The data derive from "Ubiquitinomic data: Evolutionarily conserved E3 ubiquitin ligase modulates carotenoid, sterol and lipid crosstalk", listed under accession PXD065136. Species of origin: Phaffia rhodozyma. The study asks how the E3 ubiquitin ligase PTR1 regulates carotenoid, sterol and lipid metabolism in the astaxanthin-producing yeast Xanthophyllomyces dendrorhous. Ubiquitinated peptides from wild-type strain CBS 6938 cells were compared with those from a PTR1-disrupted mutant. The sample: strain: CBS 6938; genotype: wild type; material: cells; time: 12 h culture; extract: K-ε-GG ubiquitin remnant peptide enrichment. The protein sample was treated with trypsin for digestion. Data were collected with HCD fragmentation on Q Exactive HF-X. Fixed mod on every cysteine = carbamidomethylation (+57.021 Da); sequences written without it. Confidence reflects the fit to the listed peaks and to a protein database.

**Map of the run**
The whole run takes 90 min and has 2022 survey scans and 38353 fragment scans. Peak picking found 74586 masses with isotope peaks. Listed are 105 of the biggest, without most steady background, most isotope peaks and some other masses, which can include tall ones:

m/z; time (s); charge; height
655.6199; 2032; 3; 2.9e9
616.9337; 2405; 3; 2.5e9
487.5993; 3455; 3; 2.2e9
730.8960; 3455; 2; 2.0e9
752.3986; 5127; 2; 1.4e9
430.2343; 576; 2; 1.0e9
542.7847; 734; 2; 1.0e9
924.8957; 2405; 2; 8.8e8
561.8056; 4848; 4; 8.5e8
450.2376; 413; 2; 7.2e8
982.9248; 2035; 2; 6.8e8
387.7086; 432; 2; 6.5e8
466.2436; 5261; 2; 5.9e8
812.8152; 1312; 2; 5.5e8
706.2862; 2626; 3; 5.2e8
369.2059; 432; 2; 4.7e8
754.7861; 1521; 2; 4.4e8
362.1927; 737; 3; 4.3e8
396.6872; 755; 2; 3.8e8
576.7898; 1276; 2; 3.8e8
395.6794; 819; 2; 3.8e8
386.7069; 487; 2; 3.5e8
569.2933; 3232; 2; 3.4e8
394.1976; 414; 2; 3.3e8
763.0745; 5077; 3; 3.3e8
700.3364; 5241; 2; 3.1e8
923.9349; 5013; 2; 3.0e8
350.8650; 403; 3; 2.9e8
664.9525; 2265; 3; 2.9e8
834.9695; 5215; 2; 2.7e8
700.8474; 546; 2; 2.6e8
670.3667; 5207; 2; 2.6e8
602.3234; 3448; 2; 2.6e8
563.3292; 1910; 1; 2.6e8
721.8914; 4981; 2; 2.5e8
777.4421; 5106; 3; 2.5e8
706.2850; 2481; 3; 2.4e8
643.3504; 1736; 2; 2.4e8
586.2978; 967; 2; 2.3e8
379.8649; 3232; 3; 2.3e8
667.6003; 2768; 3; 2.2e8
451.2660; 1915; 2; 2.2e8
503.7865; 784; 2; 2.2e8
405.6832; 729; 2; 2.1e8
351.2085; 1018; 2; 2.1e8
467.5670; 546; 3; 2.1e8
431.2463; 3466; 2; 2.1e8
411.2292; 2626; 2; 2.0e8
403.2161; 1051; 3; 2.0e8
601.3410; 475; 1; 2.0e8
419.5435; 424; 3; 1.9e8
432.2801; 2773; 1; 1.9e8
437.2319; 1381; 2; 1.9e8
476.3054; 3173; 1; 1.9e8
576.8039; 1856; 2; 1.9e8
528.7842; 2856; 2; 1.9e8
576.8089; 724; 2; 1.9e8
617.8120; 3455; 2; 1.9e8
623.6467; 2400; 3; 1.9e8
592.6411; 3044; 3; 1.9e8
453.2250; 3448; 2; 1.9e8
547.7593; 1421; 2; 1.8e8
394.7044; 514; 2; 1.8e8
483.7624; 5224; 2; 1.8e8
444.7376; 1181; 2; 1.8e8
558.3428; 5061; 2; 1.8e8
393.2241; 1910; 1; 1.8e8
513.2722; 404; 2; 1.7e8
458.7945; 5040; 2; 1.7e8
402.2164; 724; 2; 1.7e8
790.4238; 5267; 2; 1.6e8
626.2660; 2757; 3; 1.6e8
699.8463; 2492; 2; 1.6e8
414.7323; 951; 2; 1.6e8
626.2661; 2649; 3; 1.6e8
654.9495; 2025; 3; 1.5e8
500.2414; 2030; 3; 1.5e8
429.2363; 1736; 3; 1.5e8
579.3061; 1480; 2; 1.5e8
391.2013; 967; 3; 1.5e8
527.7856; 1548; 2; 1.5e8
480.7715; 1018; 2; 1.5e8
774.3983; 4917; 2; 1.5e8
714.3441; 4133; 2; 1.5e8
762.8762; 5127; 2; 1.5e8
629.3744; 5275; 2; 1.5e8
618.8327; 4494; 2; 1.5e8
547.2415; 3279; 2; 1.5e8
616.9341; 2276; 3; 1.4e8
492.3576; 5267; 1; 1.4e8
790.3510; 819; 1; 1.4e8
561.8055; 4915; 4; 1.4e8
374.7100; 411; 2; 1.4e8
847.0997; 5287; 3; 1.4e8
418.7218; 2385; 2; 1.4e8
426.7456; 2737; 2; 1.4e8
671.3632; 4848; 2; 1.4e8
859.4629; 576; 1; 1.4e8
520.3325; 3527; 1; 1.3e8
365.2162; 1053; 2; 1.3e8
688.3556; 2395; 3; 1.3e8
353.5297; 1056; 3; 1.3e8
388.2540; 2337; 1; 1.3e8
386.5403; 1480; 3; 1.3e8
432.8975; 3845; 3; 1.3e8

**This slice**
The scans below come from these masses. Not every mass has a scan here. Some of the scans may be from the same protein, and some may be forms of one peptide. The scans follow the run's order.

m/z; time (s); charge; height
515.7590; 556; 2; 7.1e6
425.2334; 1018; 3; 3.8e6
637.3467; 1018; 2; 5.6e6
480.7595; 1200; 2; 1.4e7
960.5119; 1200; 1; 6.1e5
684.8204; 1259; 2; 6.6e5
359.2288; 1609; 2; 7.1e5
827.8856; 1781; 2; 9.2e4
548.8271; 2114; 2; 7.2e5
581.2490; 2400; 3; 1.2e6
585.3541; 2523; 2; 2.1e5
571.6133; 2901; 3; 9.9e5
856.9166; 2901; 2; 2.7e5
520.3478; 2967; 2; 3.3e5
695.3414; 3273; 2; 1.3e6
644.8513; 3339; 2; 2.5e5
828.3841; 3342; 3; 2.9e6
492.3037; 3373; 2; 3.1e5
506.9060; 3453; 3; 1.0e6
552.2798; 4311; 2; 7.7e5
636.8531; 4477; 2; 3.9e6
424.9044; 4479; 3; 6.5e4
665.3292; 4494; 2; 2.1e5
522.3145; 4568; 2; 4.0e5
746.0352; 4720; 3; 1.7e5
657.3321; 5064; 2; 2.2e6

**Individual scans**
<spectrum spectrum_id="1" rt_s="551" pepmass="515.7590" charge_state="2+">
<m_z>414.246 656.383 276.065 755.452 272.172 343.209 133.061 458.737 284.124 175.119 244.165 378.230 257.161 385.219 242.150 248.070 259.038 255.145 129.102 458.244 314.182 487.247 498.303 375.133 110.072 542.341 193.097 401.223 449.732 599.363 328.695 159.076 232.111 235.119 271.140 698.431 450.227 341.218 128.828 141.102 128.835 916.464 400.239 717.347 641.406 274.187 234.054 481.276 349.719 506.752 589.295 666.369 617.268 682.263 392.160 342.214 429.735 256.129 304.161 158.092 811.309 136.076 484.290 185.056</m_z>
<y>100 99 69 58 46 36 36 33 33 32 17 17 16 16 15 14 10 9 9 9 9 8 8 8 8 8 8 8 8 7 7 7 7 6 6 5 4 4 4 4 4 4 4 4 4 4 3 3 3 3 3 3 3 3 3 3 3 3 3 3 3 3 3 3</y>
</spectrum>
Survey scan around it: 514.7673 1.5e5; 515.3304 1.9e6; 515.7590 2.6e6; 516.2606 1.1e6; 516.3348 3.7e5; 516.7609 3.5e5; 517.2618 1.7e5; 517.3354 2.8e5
Possible sequences:
  DCVK(+114.04)AAPR, 99%
Peak annotations: 158.092: y1-17, 175.119: y1, 248.070: a2, 255.145: y2-17, 272.172: y2, 276.065: b2, 314.182: int K(+114.04)A, 328.695: y5^2, 342.214: int VK(+114.04), 343.209: y3, 375.133: b3, 378.230: y6^2, 385.219: int K(+114.04)AA, 414.246: y4, 449.732: y7-17^2, 458.244: y7^2, 484.290: int VK(+114.04)AA, 506.752: precursor-18^2, 617.268: b4, 656.383: y5, 755.452: y6

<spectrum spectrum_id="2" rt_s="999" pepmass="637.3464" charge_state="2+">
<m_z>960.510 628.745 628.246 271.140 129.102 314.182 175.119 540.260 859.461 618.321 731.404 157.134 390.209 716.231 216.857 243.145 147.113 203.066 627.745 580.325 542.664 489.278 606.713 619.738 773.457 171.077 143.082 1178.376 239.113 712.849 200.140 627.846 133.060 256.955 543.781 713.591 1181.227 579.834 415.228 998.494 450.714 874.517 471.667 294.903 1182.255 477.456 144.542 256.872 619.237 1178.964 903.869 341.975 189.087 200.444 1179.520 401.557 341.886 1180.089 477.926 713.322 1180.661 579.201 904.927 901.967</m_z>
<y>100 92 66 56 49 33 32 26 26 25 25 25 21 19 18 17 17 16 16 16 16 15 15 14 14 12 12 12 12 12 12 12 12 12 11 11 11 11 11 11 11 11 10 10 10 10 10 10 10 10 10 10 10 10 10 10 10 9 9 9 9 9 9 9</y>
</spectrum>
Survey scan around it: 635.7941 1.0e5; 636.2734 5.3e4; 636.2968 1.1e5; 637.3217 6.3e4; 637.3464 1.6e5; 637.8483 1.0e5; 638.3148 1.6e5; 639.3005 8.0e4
Possible sequences:
  AK(+114.04)TQIEVSQR, 99%
Peak annotations: 175.119: y1, 314.182: b2, 390.209: y3, 415.228: b3, 489.278: y4, 618.321: y5, 731.404: y6, 859.461: y7, 960.510: y8

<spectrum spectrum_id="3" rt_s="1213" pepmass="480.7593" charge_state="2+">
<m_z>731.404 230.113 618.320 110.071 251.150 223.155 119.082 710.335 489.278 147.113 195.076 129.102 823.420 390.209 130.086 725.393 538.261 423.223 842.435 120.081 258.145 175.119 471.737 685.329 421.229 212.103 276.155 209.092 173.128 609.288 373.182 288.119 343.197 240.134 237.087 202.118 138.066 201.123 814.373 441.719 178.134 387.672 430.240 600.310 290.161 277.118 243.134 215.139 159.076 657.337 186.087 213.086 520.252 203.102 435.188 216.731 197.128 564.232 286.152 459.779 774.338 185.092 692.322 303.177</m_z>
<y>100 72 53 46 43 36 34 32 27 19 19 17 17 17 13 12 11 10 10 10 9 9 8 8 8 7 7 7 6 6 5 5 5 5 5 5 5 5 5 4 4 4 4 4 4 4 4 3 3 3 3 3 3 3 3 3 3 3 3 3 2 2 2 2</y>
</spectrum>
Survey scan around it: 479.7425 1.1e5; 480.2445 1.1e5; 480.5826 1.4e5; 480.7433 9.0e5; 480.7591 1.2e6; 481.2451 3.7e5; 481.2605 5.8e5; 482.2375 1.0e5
Compared with scan 2, the neutral mass is about 313.17 Da lighter. Shared peaks include that scan's y1, y3, y4, y5 and y6.
Possible sequences:
  TQIEVSQR, 99%
Peak annotations: 175.119: y1, 202.118: a2, 212.103: b2-18, 213.086: b2-17, 215.139: int IE-28, 230.113: b2, 243.134: int IE, 286.152: y2-17, 303.177: y2, 343.197: b3, 373.182: y3-17, 390.209: y3, 421.229: y7-18^2, 489.278: y4, 600.310: y5-18, 618.320: y5, 731.404: y6, 842.435: y7-17
Looks chimeric with: HLTGEFEK, charge 2, m/z 480.74; its peaks: 147.113: y1, 251.150: b2, 276.155: y2, 423.223: y3, 538.261: b5, 609.288: y5, 685.329: b6, 710.335: y6, 814.373: b7, 823.420: y7

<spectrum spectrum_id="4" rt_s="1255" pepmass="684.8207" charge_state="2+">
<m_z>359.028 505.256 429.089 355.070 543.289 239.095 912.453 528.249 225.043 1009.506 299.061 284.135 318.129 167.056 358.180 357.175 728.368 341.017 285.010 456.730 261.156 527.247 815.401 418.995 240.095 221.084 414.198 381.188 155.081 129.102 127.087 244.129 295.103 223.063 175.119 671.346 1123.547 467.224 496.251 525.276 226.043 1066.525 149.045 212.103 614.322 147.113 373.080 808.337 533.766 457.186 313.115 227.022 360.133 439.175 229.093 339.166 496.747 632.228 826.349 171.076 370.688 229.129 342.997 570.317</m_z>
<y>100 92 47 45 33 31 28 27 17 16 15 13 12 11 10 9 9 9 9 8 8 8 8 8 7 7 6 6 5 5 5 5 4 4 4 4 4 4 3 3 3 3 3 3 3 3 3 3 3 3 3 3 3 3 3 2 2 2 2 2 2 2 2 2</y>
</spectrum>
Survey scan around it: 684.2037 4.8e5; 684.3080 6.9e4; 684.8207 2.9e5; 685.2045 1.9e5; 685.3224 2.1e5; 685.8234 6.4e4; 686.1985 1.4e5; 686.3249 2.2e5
Possible sequences:
  GGMGGPPSGGAPGQGGK, 99%
Peak annotations: 129.102: y1-18, 147.113: y1, 212.103: int GGP, 244.129: y3-17, 261.156: y3, 339.166: int GPPS, 360.133: b5, 439.175: b6-18, 456.730: y11^2, 457.186: b6, 467.224: int PPSGGA, 496.251: y12-18^2, 496.747: y12-17^2, 505.256: y12^2, 533.766: y13^2, 543.289: y6, 614.322: y7, 671.346: y8, 728.368: y9, 808.337: b11-18, 815.401: y10, 826.349: b11, 912.453: y11, 1009.506: y12, 1066.525: y13, 1123.547: y14

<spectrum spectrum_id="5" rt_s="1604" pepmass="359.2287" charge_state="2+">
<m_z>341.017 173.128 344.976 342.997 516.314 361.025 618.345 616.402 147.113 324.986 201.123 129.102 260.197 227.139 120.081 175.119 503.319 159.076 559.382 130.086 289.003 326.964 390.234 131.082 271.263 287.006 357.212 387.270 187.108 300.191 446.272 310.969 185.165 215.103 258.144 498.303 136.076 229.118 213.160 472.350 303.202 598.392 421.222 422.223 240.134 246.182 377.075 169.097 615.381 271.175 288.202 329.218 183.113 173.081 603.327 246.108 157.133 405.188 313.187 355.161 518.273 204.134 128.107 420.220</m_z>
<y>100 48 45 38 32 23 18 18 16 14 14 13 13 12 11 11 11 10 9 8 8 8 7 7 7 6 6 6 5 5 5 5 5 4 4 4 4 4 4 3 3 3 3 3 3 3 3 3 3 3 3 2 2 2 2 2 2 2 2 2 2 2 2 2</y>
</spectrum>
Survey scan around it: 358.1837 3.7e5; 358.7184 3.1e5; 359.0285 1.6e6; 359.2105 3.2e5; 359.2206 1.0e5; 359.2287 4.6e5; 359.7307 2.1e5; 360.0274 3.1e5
Possible sequences:
  TGSIVLK, 80%
Peak annotations: 129.102: y1-18, 130.086: y1-17, 131.082: a2, 147.113: y1, 159.076: b2, 246.108: b3, 260.197: y2, 300.191: y6-17^2, 472.350: y4, 559.382: y5, 598.392: y6-18, 616.402: y6

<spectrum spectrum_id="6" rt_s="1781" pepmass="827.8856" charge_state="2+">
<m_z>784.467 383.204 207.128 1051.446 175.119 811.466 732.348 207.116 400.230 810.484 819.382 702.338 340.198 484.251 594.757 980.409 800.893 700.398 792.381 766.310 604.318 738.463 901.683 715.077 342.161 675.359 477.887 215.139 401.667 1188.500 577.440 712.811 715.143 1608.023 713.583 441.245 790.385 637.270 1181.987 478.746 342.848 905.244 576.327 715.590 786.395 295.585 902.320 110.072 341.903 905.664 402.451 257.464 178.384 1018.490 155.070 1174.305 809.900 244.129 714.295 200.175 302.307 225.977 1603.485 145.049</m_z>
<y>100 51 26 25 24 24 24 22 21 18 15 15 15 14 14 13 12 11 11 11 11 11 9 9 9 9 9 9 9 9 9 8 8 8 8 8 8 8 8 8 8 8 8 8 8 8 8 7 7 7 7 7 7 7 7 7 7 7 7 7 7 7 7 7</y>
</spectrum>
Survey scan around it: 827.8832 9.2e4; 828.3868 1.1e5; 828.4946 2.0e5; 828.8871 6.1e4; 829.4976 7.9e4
Possible sequences:
  (-17.03)-QK(+114.04)LHADVEGTCSGR, 99%
Peak annotations: 110.072: immonium H, 175.119: y1, 576.327: a4, 594.757: y11^2, 604.318: b4, 637.270: y6, 675.359: b5, 766.310: y7, 790.385: b6, 819.382: precursor-17^2, 980.409: y9, 1018.490: b8, 1051.446: y10, 1188.500: y11

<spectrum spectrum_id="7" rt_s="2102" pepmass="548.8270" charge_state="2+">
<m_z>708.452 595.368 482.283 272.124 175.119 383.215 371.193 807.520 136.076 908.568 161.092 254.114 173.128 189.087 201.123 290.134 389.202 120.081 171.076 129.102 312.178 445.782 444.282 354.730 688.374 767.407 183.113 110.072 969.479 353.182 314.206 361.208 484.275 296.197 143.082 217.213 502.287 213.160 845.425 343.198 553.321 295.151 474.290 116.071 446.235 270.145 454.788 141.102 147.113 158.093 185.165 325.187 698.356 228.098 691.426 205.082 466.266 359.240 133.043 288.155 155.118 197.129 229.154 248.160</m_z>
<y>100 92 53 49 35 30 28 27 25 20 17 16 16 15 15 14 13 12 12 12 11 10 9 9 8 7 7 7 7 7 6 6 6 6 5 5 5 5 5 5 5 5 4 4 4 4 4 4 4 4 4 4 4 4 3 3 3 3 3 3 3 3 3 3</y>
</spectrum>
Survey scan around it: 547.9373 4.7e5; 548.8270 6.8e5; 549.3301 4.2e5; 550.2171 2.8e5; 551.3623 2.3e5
Possible sequences:
  TSTVILVAHR, 99%
Peak annotations: 110.072: immonium H, 158.093: y1-17, 161.092: a2, 171.076: b2-18, 173.128: int TV-28, 175.119: y1, 183.113: int TV-18, 185.165: int VI-28, 189.087: b2, 201.123: int TV, 213.160: int VI, 270.145: int STV-18, 272.124: b3-18, 288.155: int STV, 290.134: b3, 295.151: y2-17, 296.197: int TVI-18, 312.178: y2, 314.206: int TVI, 354.730: y6^2, 361.208: a4, 371.193: b4-18, 383.215: y3, 389.202: b4, 445.782: y8-18^2, 454.788: y8^2, 474.290: a5, 482.283: y4, 484.275: b5-18, 502.287: b5, 595.368: y5, 691.426: y6-17, 708.452: y6, 807.520: y7, 908.568: y8

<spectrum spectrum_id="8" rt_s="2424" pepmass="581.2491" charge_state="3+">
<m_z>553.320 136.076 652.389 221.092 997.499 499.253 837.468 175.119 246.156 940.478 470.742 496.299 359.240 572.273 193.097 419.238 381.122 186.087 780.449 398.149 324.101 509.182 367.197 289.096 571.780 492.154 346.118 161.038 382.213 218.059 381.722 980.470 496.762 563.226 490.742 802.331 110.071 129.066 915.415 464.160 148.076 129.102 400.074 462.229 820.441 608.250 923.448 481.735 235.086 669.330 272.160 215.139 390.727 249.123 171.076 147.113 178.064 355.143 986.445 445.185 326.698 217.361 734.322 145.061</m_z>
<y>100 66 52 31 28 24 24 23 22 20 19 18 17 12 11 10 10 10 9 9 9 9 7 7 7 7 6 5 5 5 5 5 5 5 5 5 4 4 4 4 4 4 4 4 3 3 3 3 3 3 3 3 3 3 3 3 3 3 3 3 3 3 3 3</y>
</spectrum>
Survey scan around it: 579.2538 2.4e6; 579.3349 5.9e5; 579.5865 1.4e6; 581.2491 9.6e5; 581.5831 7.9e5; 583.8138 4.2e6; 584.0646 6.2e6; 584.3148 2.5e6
Possible sequences: unknown

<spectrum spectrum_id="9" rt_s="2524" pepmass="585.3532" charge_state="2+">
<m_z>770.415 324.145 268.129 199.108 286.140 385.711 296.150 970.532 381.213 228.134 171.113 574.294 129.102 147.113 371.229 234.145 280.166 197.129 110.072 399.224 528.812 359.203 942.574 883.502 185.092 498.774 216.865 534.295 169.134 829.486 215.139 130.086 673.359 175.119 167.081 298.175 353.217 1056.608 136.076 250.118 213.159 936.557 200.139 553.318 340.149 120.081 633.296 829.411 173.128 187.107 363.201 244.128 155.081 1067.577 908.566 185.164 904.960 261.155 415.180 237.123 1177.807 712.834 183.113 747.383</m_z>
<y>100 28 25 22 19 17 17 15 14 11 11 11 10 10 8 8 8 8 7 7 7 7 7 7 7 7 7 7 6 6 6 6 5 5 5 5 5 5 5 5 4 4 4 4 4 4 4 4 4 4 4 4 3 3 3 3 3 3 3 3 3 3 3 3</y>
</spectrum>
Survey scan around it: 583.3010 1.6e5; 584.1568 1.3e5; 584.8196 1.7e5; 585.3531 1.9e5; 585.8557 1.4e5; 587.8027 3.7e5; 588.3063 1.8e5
Possible sequences:
  INLTRPQLSK, 80%
Peak annotations: 129.102: y1-18, 130.086: y1-17, 147.113: y1, 200.139: a2, 228.134: b2, 234.145: y2, 528.812: y9^2, 829.486: y7, 908.566: a8, 936.557: b8, 942.574: y8, 1056.608: y9
Looks chimeric with: TPSLPVSQPSR, charge 2, m/z 584.82; its peaks: 175.119: y1, 199.108: b2, 286.140: b3, 359.203: y3, 399.224: b4, 574.294: y5, 673.359: y6, 770.415: y7, 883.502: y8, 970.532: y9, 1067.577: y10

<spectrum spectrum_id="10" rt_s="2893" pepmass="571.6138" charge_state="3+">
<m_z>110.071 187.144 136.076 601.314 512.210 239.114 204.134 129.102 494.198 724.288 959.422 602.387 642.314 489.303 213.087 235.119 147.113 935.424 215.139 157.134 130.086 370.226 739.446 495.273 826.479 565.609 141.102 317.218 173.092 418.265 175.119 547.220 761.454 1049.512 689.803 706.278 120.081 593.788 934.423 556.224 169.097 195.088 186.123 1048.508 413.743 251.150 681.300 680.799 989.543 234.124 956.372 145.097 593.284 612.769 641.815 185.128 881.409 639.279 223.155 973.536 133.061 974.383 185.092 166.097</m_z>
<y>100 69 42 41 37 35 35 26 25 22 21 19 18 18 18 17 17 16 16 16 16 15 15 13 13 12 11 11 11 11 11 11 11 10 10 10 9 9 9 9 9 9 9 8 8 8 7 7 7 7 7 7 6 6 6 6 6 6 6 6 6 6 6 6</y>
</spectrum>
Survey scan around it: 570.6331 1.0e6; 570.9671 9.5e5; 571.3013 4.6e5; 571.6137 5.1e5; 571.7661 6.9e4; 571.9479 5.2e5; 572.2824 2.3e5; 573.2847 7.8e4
Possible sequences:
  HTASDPDYSHLATLGK, 99%
Peak annotations: 110.071: immonium H, 129.102: y1-18, 130.086: y1-17, 136.076: immonium Y, 145.097: int TA-28, 147.113: y1, 157.134: int LA-28, 173.092: int TA, 185.092: int DP-28, 185.128: int LA, 186.123: y2-18, 187.144: int TL-28, 204.134: y2, 213.087: int DP, 215.139: int TL, 223.155: int HL-28, 239.114: b2, 251.150: int HL, 317.218: y3, 370.226: y7^2, 413.743: y8^2, 418.265: y4, 489.303: y5, 494.198: b5-18, 495.273: y9^2, 512.210: b5, 547.220: b10-18^2, 556.224: b10^2, 565.609: precursor-18^3, 601.314: y11^2, 602.387: y6, 612.769: b11^2, 639.279: b12-18^2, 689.803: b13-18^2, 706.278: b7-18, 724.288: b7, 739.446: y7, 826.479: y8, 956.372: b9-18, 974.383: b9, 989.543: y9

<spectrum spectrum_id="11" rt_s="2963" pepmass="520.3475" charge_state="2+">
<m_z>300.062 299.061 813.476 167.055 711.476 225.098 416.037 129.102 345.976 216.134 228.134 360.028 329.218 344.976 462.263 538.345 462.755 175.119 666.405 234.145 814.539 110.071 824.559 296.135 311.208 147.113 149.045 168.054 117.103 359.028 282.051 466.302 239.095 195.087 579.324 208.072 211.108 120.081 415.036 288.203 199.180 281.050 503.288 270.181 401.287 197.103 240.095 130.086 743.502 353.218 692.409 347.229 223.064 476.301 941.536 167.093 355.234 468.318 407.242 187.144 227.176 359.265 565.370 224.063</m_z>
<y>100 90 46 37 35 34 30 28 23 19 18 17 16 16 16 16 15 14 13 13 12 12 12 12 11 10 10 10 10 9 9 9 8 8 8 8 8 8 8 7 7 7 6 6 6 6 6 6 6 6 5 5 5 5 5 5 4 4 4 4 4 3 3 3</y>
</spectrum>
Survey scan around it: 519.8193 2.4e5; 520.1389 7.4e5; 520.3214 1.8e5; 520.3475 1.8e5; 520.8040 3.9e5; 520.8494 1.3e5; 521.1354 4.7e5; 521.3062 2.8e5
Possible sequences:
  SKLPVGVIVK, 90%
Peak annotations: 129.102: y1-18, 130.086: y1-17, 147.113: y1, 216.134: b2, 311.208: b3-18, 329.218: b3, 359.265: y3, 468.318: y9-17^2, 711.476: y7, 824.559: y8
Looks chimeric with: SHAVALLLSK, charge 2, m/z 519.82; its peaks: 225.098: b2, 234.145: y2, 296.135: b3, 347.229: y3, 579.324: b6, 692.409: b7, 743.502: y7, 814.539: y8

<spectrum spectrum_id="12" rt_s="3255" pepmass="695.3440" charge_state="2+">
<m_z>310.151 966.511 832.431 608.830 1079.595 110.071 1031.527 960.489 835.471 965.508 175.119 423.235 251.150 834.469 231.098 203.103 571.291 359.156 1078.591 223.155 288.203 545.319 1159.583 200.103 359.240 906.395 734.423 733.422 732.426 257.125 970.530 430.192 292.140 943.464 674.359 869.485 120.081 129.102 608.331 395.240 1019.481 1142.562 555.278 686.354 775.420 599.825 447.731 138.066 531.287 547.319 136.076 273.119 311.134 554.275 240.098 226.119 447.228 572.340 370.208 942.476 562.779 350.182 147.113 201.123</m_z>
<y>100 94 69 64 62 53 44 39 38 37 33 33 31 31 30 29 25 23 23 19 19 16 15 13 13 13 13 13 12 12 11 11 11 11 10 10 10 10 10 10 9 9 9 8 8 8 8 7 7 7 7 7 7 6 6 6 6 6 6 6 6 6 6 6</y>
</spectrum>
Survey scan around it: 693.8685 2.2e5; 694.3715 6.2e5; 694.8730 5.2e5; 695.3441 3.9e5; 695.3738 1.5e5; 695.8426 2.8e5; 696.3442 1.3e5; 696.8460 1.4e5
Possible sequences:
  TEQAQGTEWALR, 99%
Peak annotations: 175.119: y1, 203.103: a2, 231.098: b2, 257.125: int AQG, 288.203: y2, 359.156: b3, 359.240: y3, 430.192: b4, 545.319: y4, 571.291: y10-18^2, 674.359: y5, 832.431: y7, 942.476: y8-18, 943.464: y8-17, 960.489: y8, 1031.527: y9, 1142.562: y10-17, 1159.583: y10
Looks chimeric with: TAHLMTSVSSVVR, charge 2, m/z 694.37; its peaks: 310.151: b3, 423.235: b4, 547.319: y5, 554.275: b5, 733.422: y7, 834.469: y8, 965.508: y9, 1078.591: y10

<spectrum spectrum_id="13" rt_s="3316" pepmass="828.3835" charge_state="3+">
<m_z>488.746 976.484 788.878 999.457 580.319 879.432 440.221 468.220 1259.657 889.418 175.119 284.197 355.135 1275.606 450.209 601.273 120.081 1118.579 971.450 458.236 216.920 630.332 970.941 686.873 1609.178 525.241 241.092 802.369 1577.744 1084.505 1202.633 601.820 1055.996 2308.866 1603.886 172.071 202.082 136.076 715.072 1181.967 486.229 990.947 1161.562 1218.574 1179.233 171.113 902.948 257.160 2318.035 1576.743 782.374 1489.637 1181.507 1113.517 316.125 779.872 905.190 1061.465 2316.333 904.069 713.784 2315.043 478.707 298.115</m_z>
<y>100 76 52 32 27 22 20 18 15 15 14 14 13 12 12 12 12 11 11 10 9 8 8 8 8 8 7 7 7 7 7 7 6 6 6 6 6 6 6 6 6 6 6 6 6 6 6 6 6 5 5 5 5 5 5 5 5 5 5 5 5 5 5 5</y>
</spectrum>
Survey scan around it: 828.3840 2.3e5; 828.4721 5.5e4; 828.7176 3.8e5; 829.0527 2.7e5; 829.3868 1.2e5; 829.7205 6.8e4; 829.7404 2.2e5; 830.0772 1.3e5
Possible sequences:
  GGSGGGLGYSNPGFGGGGAPPSDGGYKR, 99%
Peak annotations: 120.081: immonium F, 136.076: immonium Y, 171.113: int GL, 172.071: int GGG, 175.119: y1, 202.082: b3, 241.092: b4-18, 298.115: b5-18, 316.125: b5, 355.135: b6-18, 440.221: y8^2, 458.236: a7, 468.220: b7-18, 486.229: b7, 488.746: y9^2, 525.241: b8-18, 580.319: y5, 779.872: y17-18^2, 782.374: y7, 788.878: y17^2, 879.432: y8, 889.418: y19^2, 970.941: y20^2, 971.450: y20^2 13C, 976.484: y9, 990.947: y21-17^2, 999.457: y21^2, 1055.996: y22^2, 1061.465: b13, 1084.505: y23^2, 1161.562: y12, 1218.574: y13, 1275.606: y14, 1489.637: b19-18, 1576.743: y17, 1577.744: y17 13C

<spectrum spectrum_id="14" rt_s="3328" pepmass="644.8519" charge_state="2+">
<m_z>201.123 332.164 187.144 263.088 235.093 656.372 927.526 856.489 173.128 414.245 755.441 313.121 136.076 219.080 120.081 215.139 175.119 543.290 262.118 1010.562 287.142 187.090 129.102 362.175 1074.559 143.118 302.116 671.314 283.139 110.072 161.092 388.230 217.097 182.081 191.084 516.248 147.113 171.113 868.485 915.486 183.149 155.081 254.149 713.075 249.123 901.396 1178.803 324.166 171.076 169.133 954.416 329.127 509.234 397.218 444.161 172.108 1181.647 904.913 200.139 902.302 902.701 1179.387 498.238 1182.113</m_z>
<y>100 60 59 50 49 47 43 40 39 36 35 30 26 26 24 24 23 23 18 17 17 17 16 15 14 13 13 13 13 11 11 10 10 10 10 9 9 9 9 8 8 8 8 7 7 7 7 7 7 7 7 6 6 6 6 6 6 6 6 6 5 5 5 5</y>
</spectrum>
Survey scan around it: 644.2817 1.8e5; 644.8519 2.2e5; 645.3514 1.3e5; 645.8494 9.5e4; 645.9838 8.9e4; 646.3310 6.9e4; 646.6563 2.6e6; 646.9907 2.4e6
Possible sequences:
  TIM(+15.99)ATVLEPAAR, 99%
Peak annotations: 175.119: y1, 187.144: a2, 215.139: b2, 332.164: int IM(+15.99)A, 362.175: b3, 397.218: y4-17, 414.245: y4, 516.248: b5-18, 543.290: y5, 656.372: y6, 755.441: y7, 856.489: y8, 927.526: y9, 1010.562: y10-64, 1074.559: y10

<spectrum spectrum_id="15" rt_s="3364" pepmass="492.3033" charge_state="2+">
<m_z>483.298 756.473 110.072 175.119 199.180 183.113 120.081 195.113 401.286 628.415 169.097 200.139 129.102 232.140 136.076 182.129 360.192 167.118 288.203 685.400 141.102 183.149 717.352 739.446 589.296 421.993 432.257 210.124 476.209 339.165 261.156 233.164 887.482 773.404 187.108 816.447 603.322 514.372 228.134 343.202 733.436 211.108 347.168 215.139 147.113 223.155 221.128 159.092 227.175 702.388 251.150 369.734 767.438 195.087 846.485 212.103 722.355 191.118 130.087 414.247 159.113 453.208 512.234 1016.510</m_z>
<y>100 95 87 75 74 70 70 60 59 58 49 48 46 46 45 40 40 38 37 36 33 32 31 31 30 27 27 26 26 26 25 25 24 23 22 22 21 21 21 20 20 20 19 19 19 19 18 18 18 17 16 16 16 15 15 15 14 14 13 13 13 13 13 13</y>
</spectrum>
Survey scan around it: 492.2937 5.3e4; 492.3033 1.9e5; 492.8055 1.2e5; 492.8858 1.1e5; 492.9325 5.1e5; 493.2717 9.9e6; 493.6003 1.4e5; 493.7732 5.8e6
Possible sequences:
  QVQNILLR, 99%
Peak annotations: 175.119: y1, 200.139: a2, 210.124: b2-18, 211.108: b2-17, 228.134: b2, 288.203: y2, 339.165: b3-17, 401.286: y3, 453.208: b4-17, 483.298: precursor-18^2, 514.372: y4, 628.415: y5, 739.446: y6-17, 756.473: y6

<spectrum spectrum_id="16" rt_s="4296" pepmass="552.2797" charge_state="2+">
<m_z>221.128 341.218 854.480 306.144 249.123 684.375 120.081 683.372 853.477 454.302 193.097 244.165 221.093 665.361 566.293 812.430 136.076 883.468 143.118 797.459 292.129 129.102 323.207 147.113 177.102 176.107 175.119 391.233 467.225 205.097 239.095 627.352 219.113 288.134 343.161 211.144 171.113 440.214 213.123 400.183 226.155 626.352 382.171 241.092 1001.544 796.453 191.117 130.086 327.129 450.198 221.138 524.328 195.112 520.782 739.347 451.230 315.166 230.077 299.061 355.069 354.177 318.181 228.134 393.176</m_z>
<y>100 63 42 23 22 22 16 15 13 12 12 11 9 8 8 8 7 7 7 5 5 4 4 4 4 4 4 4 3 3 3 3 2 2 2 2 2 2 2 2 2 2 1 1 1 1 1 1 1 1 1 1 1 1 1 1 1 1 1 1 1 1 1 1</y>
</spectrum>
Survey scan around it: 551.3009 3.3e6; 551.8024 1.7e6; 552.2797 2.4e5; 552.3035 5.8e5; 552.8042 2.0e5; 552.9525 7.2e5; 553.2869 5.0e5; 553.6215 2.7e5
Possible sequences:
  GYAFVVYER, 99%
Peak annotations: 120.081: immonium F, 136.076: immonium Y, 175.119: y1, 193.097: a2, 221.093: b2, 292.129: b3, 450.198: y3-17, 467.225: y3, 566.293: y4, 665.361: y5, 812.430: y6, 883.468: y7
Looks chimeric with: TFGIGGDLPPK, charge 2, m/z 551.30; its peaks: 147.113: y1, 244.165: y2, 249.123: b2, 306.144: b3, 341.218: y3, 454.302: y4, 626.352: y6, 683.372: y7, 796.453: y8, 853.477: y9

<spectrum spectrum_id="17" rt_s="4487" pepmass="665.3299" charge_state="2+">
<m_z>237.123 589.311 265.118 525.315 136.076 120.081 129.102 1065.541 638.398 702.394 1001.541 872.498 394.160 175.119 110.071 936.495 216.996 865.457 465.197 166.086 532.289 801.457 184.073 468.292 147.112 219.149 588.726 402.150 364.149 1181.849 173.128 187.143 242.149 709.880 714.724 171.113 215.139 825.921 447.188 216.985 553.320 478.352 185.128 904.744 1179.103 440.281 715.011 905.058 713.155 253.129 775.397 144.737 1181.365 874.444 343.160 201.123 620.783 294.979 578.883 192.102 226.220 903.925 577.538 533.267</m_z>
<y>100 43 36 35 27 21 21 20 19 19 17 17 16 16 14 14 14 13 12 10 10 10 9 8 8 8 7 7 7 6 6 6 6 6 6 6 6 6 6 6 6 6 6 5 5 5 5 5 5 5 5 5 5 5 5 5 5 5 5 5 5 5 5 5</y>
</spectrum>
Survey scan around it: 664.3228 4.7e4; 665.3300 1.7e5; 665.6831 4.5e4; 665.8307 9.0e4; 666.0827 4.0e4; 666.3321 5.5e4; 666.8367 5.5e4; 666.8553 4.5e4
Possible sequences:
  TYEAYLGPLM(+15.99)R, 99%
Peak annotations: 136.076: immonium Y, 171.113: int LG, 175.119: y1, 237.123: a2, 265.118: b2, 364.149: int YEA, 394.160: b3, 447.188: b4-18, 465.197: b4, 468.292: y4-64, 525.315: y5-64, 532.289: y4, 533.267: y9^2, 589.311: y5, 638.398: y6-64, 702.394: y6, 801.457: y7-64, 865.457: y7, 872.498: y8-64, 936.495: y8, 1001.541: y9-64, 1065.541: y9

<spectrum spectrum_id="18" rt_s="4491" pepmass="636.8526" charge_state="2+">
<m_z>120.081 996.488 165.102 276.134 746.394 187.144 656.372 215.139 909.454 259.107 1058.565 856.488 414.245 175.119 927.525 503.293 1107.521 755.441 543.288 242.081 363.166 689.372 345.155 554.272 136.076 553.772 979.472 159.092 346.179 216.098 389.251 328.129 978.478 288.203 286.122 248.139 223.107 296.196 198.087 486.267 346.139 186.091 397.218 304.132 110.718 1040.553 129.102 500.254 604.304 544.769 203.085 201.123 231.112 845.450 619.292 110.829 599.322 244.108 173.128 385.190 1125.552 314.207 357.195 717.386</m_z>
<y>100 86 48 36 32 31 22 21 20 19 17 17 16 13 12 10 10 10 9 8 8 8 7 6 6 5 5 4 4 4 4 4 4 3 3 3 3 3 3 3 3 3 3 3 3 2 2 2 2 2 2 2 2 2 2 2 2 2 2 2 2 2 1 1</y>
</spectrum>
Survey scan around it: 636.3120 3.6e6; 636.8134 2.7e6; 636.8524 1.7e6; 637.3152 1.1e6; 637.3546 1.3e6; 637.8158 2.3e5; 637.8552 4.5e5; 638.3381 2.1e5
Against scan 14, this peptide measures about 16.00 Da lighter. The peaks in common include that scan's b2, y1, y4, y5, y6, y7, y8 and y9. Shifted by that mass: scan 14's b3 to 346.179, y10 to 1058.565.
Possible sequences:
  TIMATVLEPAAR, 99%
Peak annotations: 175.119: y1, 187.144: a2, 215.139: b2, 286.122: int MAT-18, 296.196: int TVL-18, 304.132: int MAT, 314.207: int TVL, 346.179: b3, 397.218: y4-17, 414.245: y4, 500.254: b5-18, 543.288: y5, 599.322: b6-18, 656.372: y6, 755.441: y7, 856.488: y8, 927.525: y9, 1040.553: y10-18, 1058.565: y10
Looks chimeric with: FQSYGWNTLR, charge 2, m/z 636.31; its peaks: 276.134: b2, 288.203: y2, 363.166: b3, 389.251: y3, 503.293: y4, 689.372: y5, 746.394: y6, 909.454: y7, 996.488: y8

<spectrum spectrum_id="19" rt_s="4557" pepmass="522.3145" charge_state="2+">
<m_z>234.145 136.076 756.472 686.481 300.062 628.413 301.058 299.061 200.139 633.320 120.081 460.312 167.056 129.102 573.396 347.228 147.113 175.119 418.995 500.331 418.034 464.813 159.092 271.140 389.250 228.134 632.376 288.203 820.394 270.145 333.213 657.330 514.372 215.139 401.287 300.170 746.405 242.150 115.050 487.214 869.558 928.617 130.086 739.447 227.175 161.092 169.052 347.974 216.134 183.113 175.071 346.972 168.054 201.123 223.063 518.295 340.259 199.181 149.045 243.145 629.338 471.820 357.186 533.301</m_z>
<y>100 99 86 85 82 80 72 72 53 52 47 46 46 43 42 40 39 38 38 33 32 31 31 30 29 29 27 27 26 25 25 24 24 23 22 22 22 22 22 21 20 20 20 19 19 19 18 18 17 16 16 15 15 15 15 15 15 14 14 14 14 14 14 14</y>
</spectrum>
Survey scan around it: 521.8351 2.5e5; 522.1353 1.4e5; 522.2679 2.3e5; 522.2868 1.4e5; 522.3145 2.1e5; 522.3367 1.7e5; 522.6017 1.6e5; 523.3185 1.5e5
Possible sequences:
  SSIQNLILR, 99%
Peak annotations: 175.071: b2, 175.119: y1, 270.145: b3-18, 288.203: y2, 401.287: y3, 514.372: y4, 628.413: y5, 739.447: y6-17, 756.472: y6, 869.558: y7

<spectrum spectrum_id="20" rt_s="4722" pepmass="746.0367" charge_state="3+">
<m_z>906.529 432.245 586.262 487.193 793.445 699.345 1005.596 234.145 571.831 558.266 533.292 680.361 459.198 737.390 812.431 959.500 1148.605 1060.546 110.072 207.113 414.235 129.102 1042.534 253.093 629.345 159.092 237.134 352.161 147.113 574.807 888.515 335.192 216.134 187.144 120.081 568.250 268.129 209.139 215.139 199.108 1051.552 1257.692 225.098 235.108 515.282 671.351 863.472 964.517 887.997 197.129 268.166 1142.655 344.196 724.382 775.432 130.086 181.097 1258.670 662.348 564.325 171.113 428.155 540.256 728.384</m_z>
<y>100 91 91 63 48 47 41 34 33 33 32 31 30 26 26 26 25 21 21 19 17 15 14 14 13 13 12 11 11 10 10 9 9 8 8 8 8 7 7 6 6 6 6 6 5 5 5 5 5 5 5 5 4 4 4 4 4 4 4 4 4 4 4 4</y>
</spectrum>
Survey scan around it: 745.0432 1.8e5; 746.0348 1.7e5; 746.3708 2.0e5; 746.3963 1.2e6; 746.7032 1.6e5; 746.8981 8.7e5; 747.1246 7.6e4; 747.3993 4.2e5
Possible sequences:
  LTASDPSETWPSTGEIK(+114.04)FR, 90%
Peak annotations: 120.081: immonium F, 159.092: immonium W, 187.144: a2, 197.129: b2-18, 215.139: b2, 268.166: b3-18, 432.245: y6^2, 564.325: y3, 574.807: y9^2, 863.472: y6, 964.517: y7, 1051.552: y8, 1148.605: y9

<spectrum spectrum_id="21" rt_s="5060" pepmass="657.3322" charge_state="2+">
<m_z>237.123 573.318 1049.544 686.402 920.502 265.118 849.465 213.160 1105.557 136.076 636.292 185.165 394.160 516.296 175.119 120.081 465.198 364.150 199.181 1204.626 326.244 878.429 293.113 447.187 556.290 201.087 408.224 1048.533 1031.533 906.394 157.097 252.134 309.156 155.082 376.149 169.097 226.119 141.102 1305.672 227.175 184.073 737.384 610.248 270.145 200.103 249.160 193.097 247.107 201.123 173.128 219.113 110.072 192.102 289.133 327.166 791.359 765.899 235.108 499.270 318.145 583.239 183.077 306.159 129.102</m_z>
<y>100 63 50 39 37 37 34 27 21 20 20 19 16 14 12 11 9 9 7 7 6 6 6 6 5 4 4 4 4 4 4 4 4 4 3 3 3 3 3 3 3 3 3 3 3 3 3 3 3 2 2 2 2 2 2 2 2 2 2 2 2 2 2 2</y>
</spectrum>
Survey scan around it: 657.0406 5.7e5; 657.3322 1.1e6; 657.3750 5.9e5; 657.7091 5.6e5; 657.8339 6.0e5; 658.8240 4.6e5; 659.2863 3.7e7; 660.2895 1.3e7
Compared with scan 17, this peptide measures about 16.00 Da lighter. Recurring here: scan 17's b2, b3, b4 and y1. Shifted by that mass: that scan's y4 to 516.296, y5 to 573.318, y6 to 686.402, y7 to 849.465, y8 to 920.502.
Possible sequences:
  TYEAYLGPLMR, 99%
Peak annotations: 136.076: immonium Y, 155.082: int GP, 175.119: y1, 183.077: int EA-18, 201.087: int EA, 235.108: int AY, 237.123: a2, 247.107: b2-18, 265.118: b2, 289.133: y2-17, 293.113: int YE, 306.159: y2, 364.150: int YEA, 376.149: b3-18, 394.160: b3, 447.187: b4-18, 465.198: b4, 499.270: y4-17, 516.296: y4, 556.290: y5-17, 573.318: y5, 610.248: b5-18, 686.402: y6, 849.465: y7, 920.502: y8, 1031.533: y9-18, 1049.544: y9

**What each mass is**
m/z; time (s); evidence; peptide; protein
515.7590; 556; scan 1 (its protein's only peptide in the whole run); DCVK(+114.04)AAPR; Fad linked oxidase domain-containing protein (A0A0F7SIU0) (rests on one peptide)
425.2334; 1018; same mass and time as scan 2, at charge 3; AK(+114.04)TQIEVSQR; Oxysterol-binding protein (A0A0F7SVL9)
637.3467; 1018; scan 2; AK(+114.04)TQIEVSQR; Oxysterol-binding protein (A0A0F7SVL9)
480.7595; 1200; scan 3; TQIEVSQR; Oxysterol-binding protein (A0A0F7SVL9)
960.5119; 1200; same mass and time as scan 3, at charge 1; TQIEVSQR; Oxysterol-binding protein (A0A0F7SVL9)
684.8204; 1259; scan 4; GGMGGPPSGGAPGQGGK; Apoptosis-related protein/predicted DNA-binding protein (A0A0F7SR37)
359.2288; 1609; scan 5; TGSIVLK (uncertain); Atp-binding cassette transporter (A0A0F7SE99), if the peptide is right
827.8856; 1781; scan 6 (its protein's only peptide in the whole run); (-17.03)-QK(+114.04)LHADVEGTCSGR; DNA-directed RNA polymerase subunit E (A0A0F7SLF4) (rests on one peptide)
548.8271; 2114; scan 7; TSTVILVAHR; Atp-binding cassette transporter (A0A0F7SE99)
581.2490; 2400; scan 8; unassigned; -
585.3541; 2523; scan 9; INLTRPQLSK (uncertain); Apoptosis-related protein/predicted DNA-binding protein (A0A0F7SR37), if the peptide is right
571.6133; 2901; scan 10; HTASDPDYSHLATLGK; Oxysterol-binding protein (A0A0F7SVL9)
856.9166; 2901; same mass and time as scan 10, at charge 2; HTASDPDYSHLATLGK; Oxysterol-binding protein (A0A0F7SVL9)
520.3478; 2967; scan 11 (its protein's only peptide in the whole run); SKLPVGVIVK; Uncharacterized conserved protein (A0A0F7SL98) (rests on one peptide)
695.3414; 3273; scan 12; TEQAQGTEWALR; Oxysterol-binding protein (A0A0F7SVL9)
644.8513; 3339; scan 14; TIM(+15.99)ATVLEPAAR; Apoptosis-related protein/predicted DNA-binding protein (A0A0F7SR37)
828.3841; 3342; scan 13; GGSGGGLGYSNPGFGGGGAPPSDGGYKR; U1 small nuclear ribonucleoprotein (RRM superfamily) (A0A0F7ST11)
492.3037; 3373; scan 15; QVQNILLR; Apoptosis-related protein/predicted DNA-binding protein (A0A0F7SR37)
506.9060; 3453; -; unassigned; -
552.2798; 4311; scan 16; GYAFVVYER; U1 small nuclear ribonucleoprotein (RRM superfamily) (A0A0F7ST11)
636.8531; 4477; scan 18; TIMATVLEPAAR; Apoptosis-related protein/predicted DNA-binding protein (A0A0F7SR37)
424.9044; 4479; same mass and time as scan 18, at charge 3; TIMATVLEPAAR; Apoptosis-related protein/predicted DNA-binding protein (A0A0F7SR37)
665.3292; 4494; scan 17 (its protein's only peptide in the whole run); TYEAYLGPLM(+15.99)R; Predicted ER membrane protein (A0A0F7SWA0) (rests on one peptide)
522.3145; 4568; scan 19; SSIQNLILR; Atp-binding cassette transporter (A0A0F7SE99)
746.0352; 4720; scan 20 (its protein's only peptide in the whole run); LTASDPSETWPSTGEIK(+114.04)FR; Multidrug resistance-associated protein/mitoxantrone resistance protein, ABC superfamily (A0A0F7SJF1) (rests on one peptide)
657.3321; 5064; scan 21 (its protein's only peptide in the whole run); TYEAYLGPLMR; Predicted ER membrane protein (A0A0F7SWA0) (rests on one peptide)

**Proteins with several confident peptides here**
- Scans 2, 3, 10 and 12: 4 peptides of Oxysterol-binding protein (A0A0F7SVL9, Phaffia rhodozyma). These scans cover residues 326-335, 340-351 and 355-370 of its 393 residues.
- Scans 4, 14, 15 and 18: 3 peptides of Apoptosis-related protein/predicted DNA-binding protein (A0A0F7SR37, Phaffia rhodozyma). These scans cover residues 31-47, 67-78 and 94-101 of its 154 residues. Scan 9 may belong here too.
- Scans 7 and 19: 2 peptides of Atp-binding cassette transporter (A0A0F7SE99, Phaffia rhodozyma). These scans cover residues 519-527 and 666-675 of its 771 residues. Scan 5 may belong here too.
- Scans 13 and 16: 2 peptides of U1 small nuclear ribonucleoprotein (RRM superfamily) (A0A0F7ST11, Phaffia rhodozyma). These scans cover residues 176-184 and 338-365 of its 385 residues.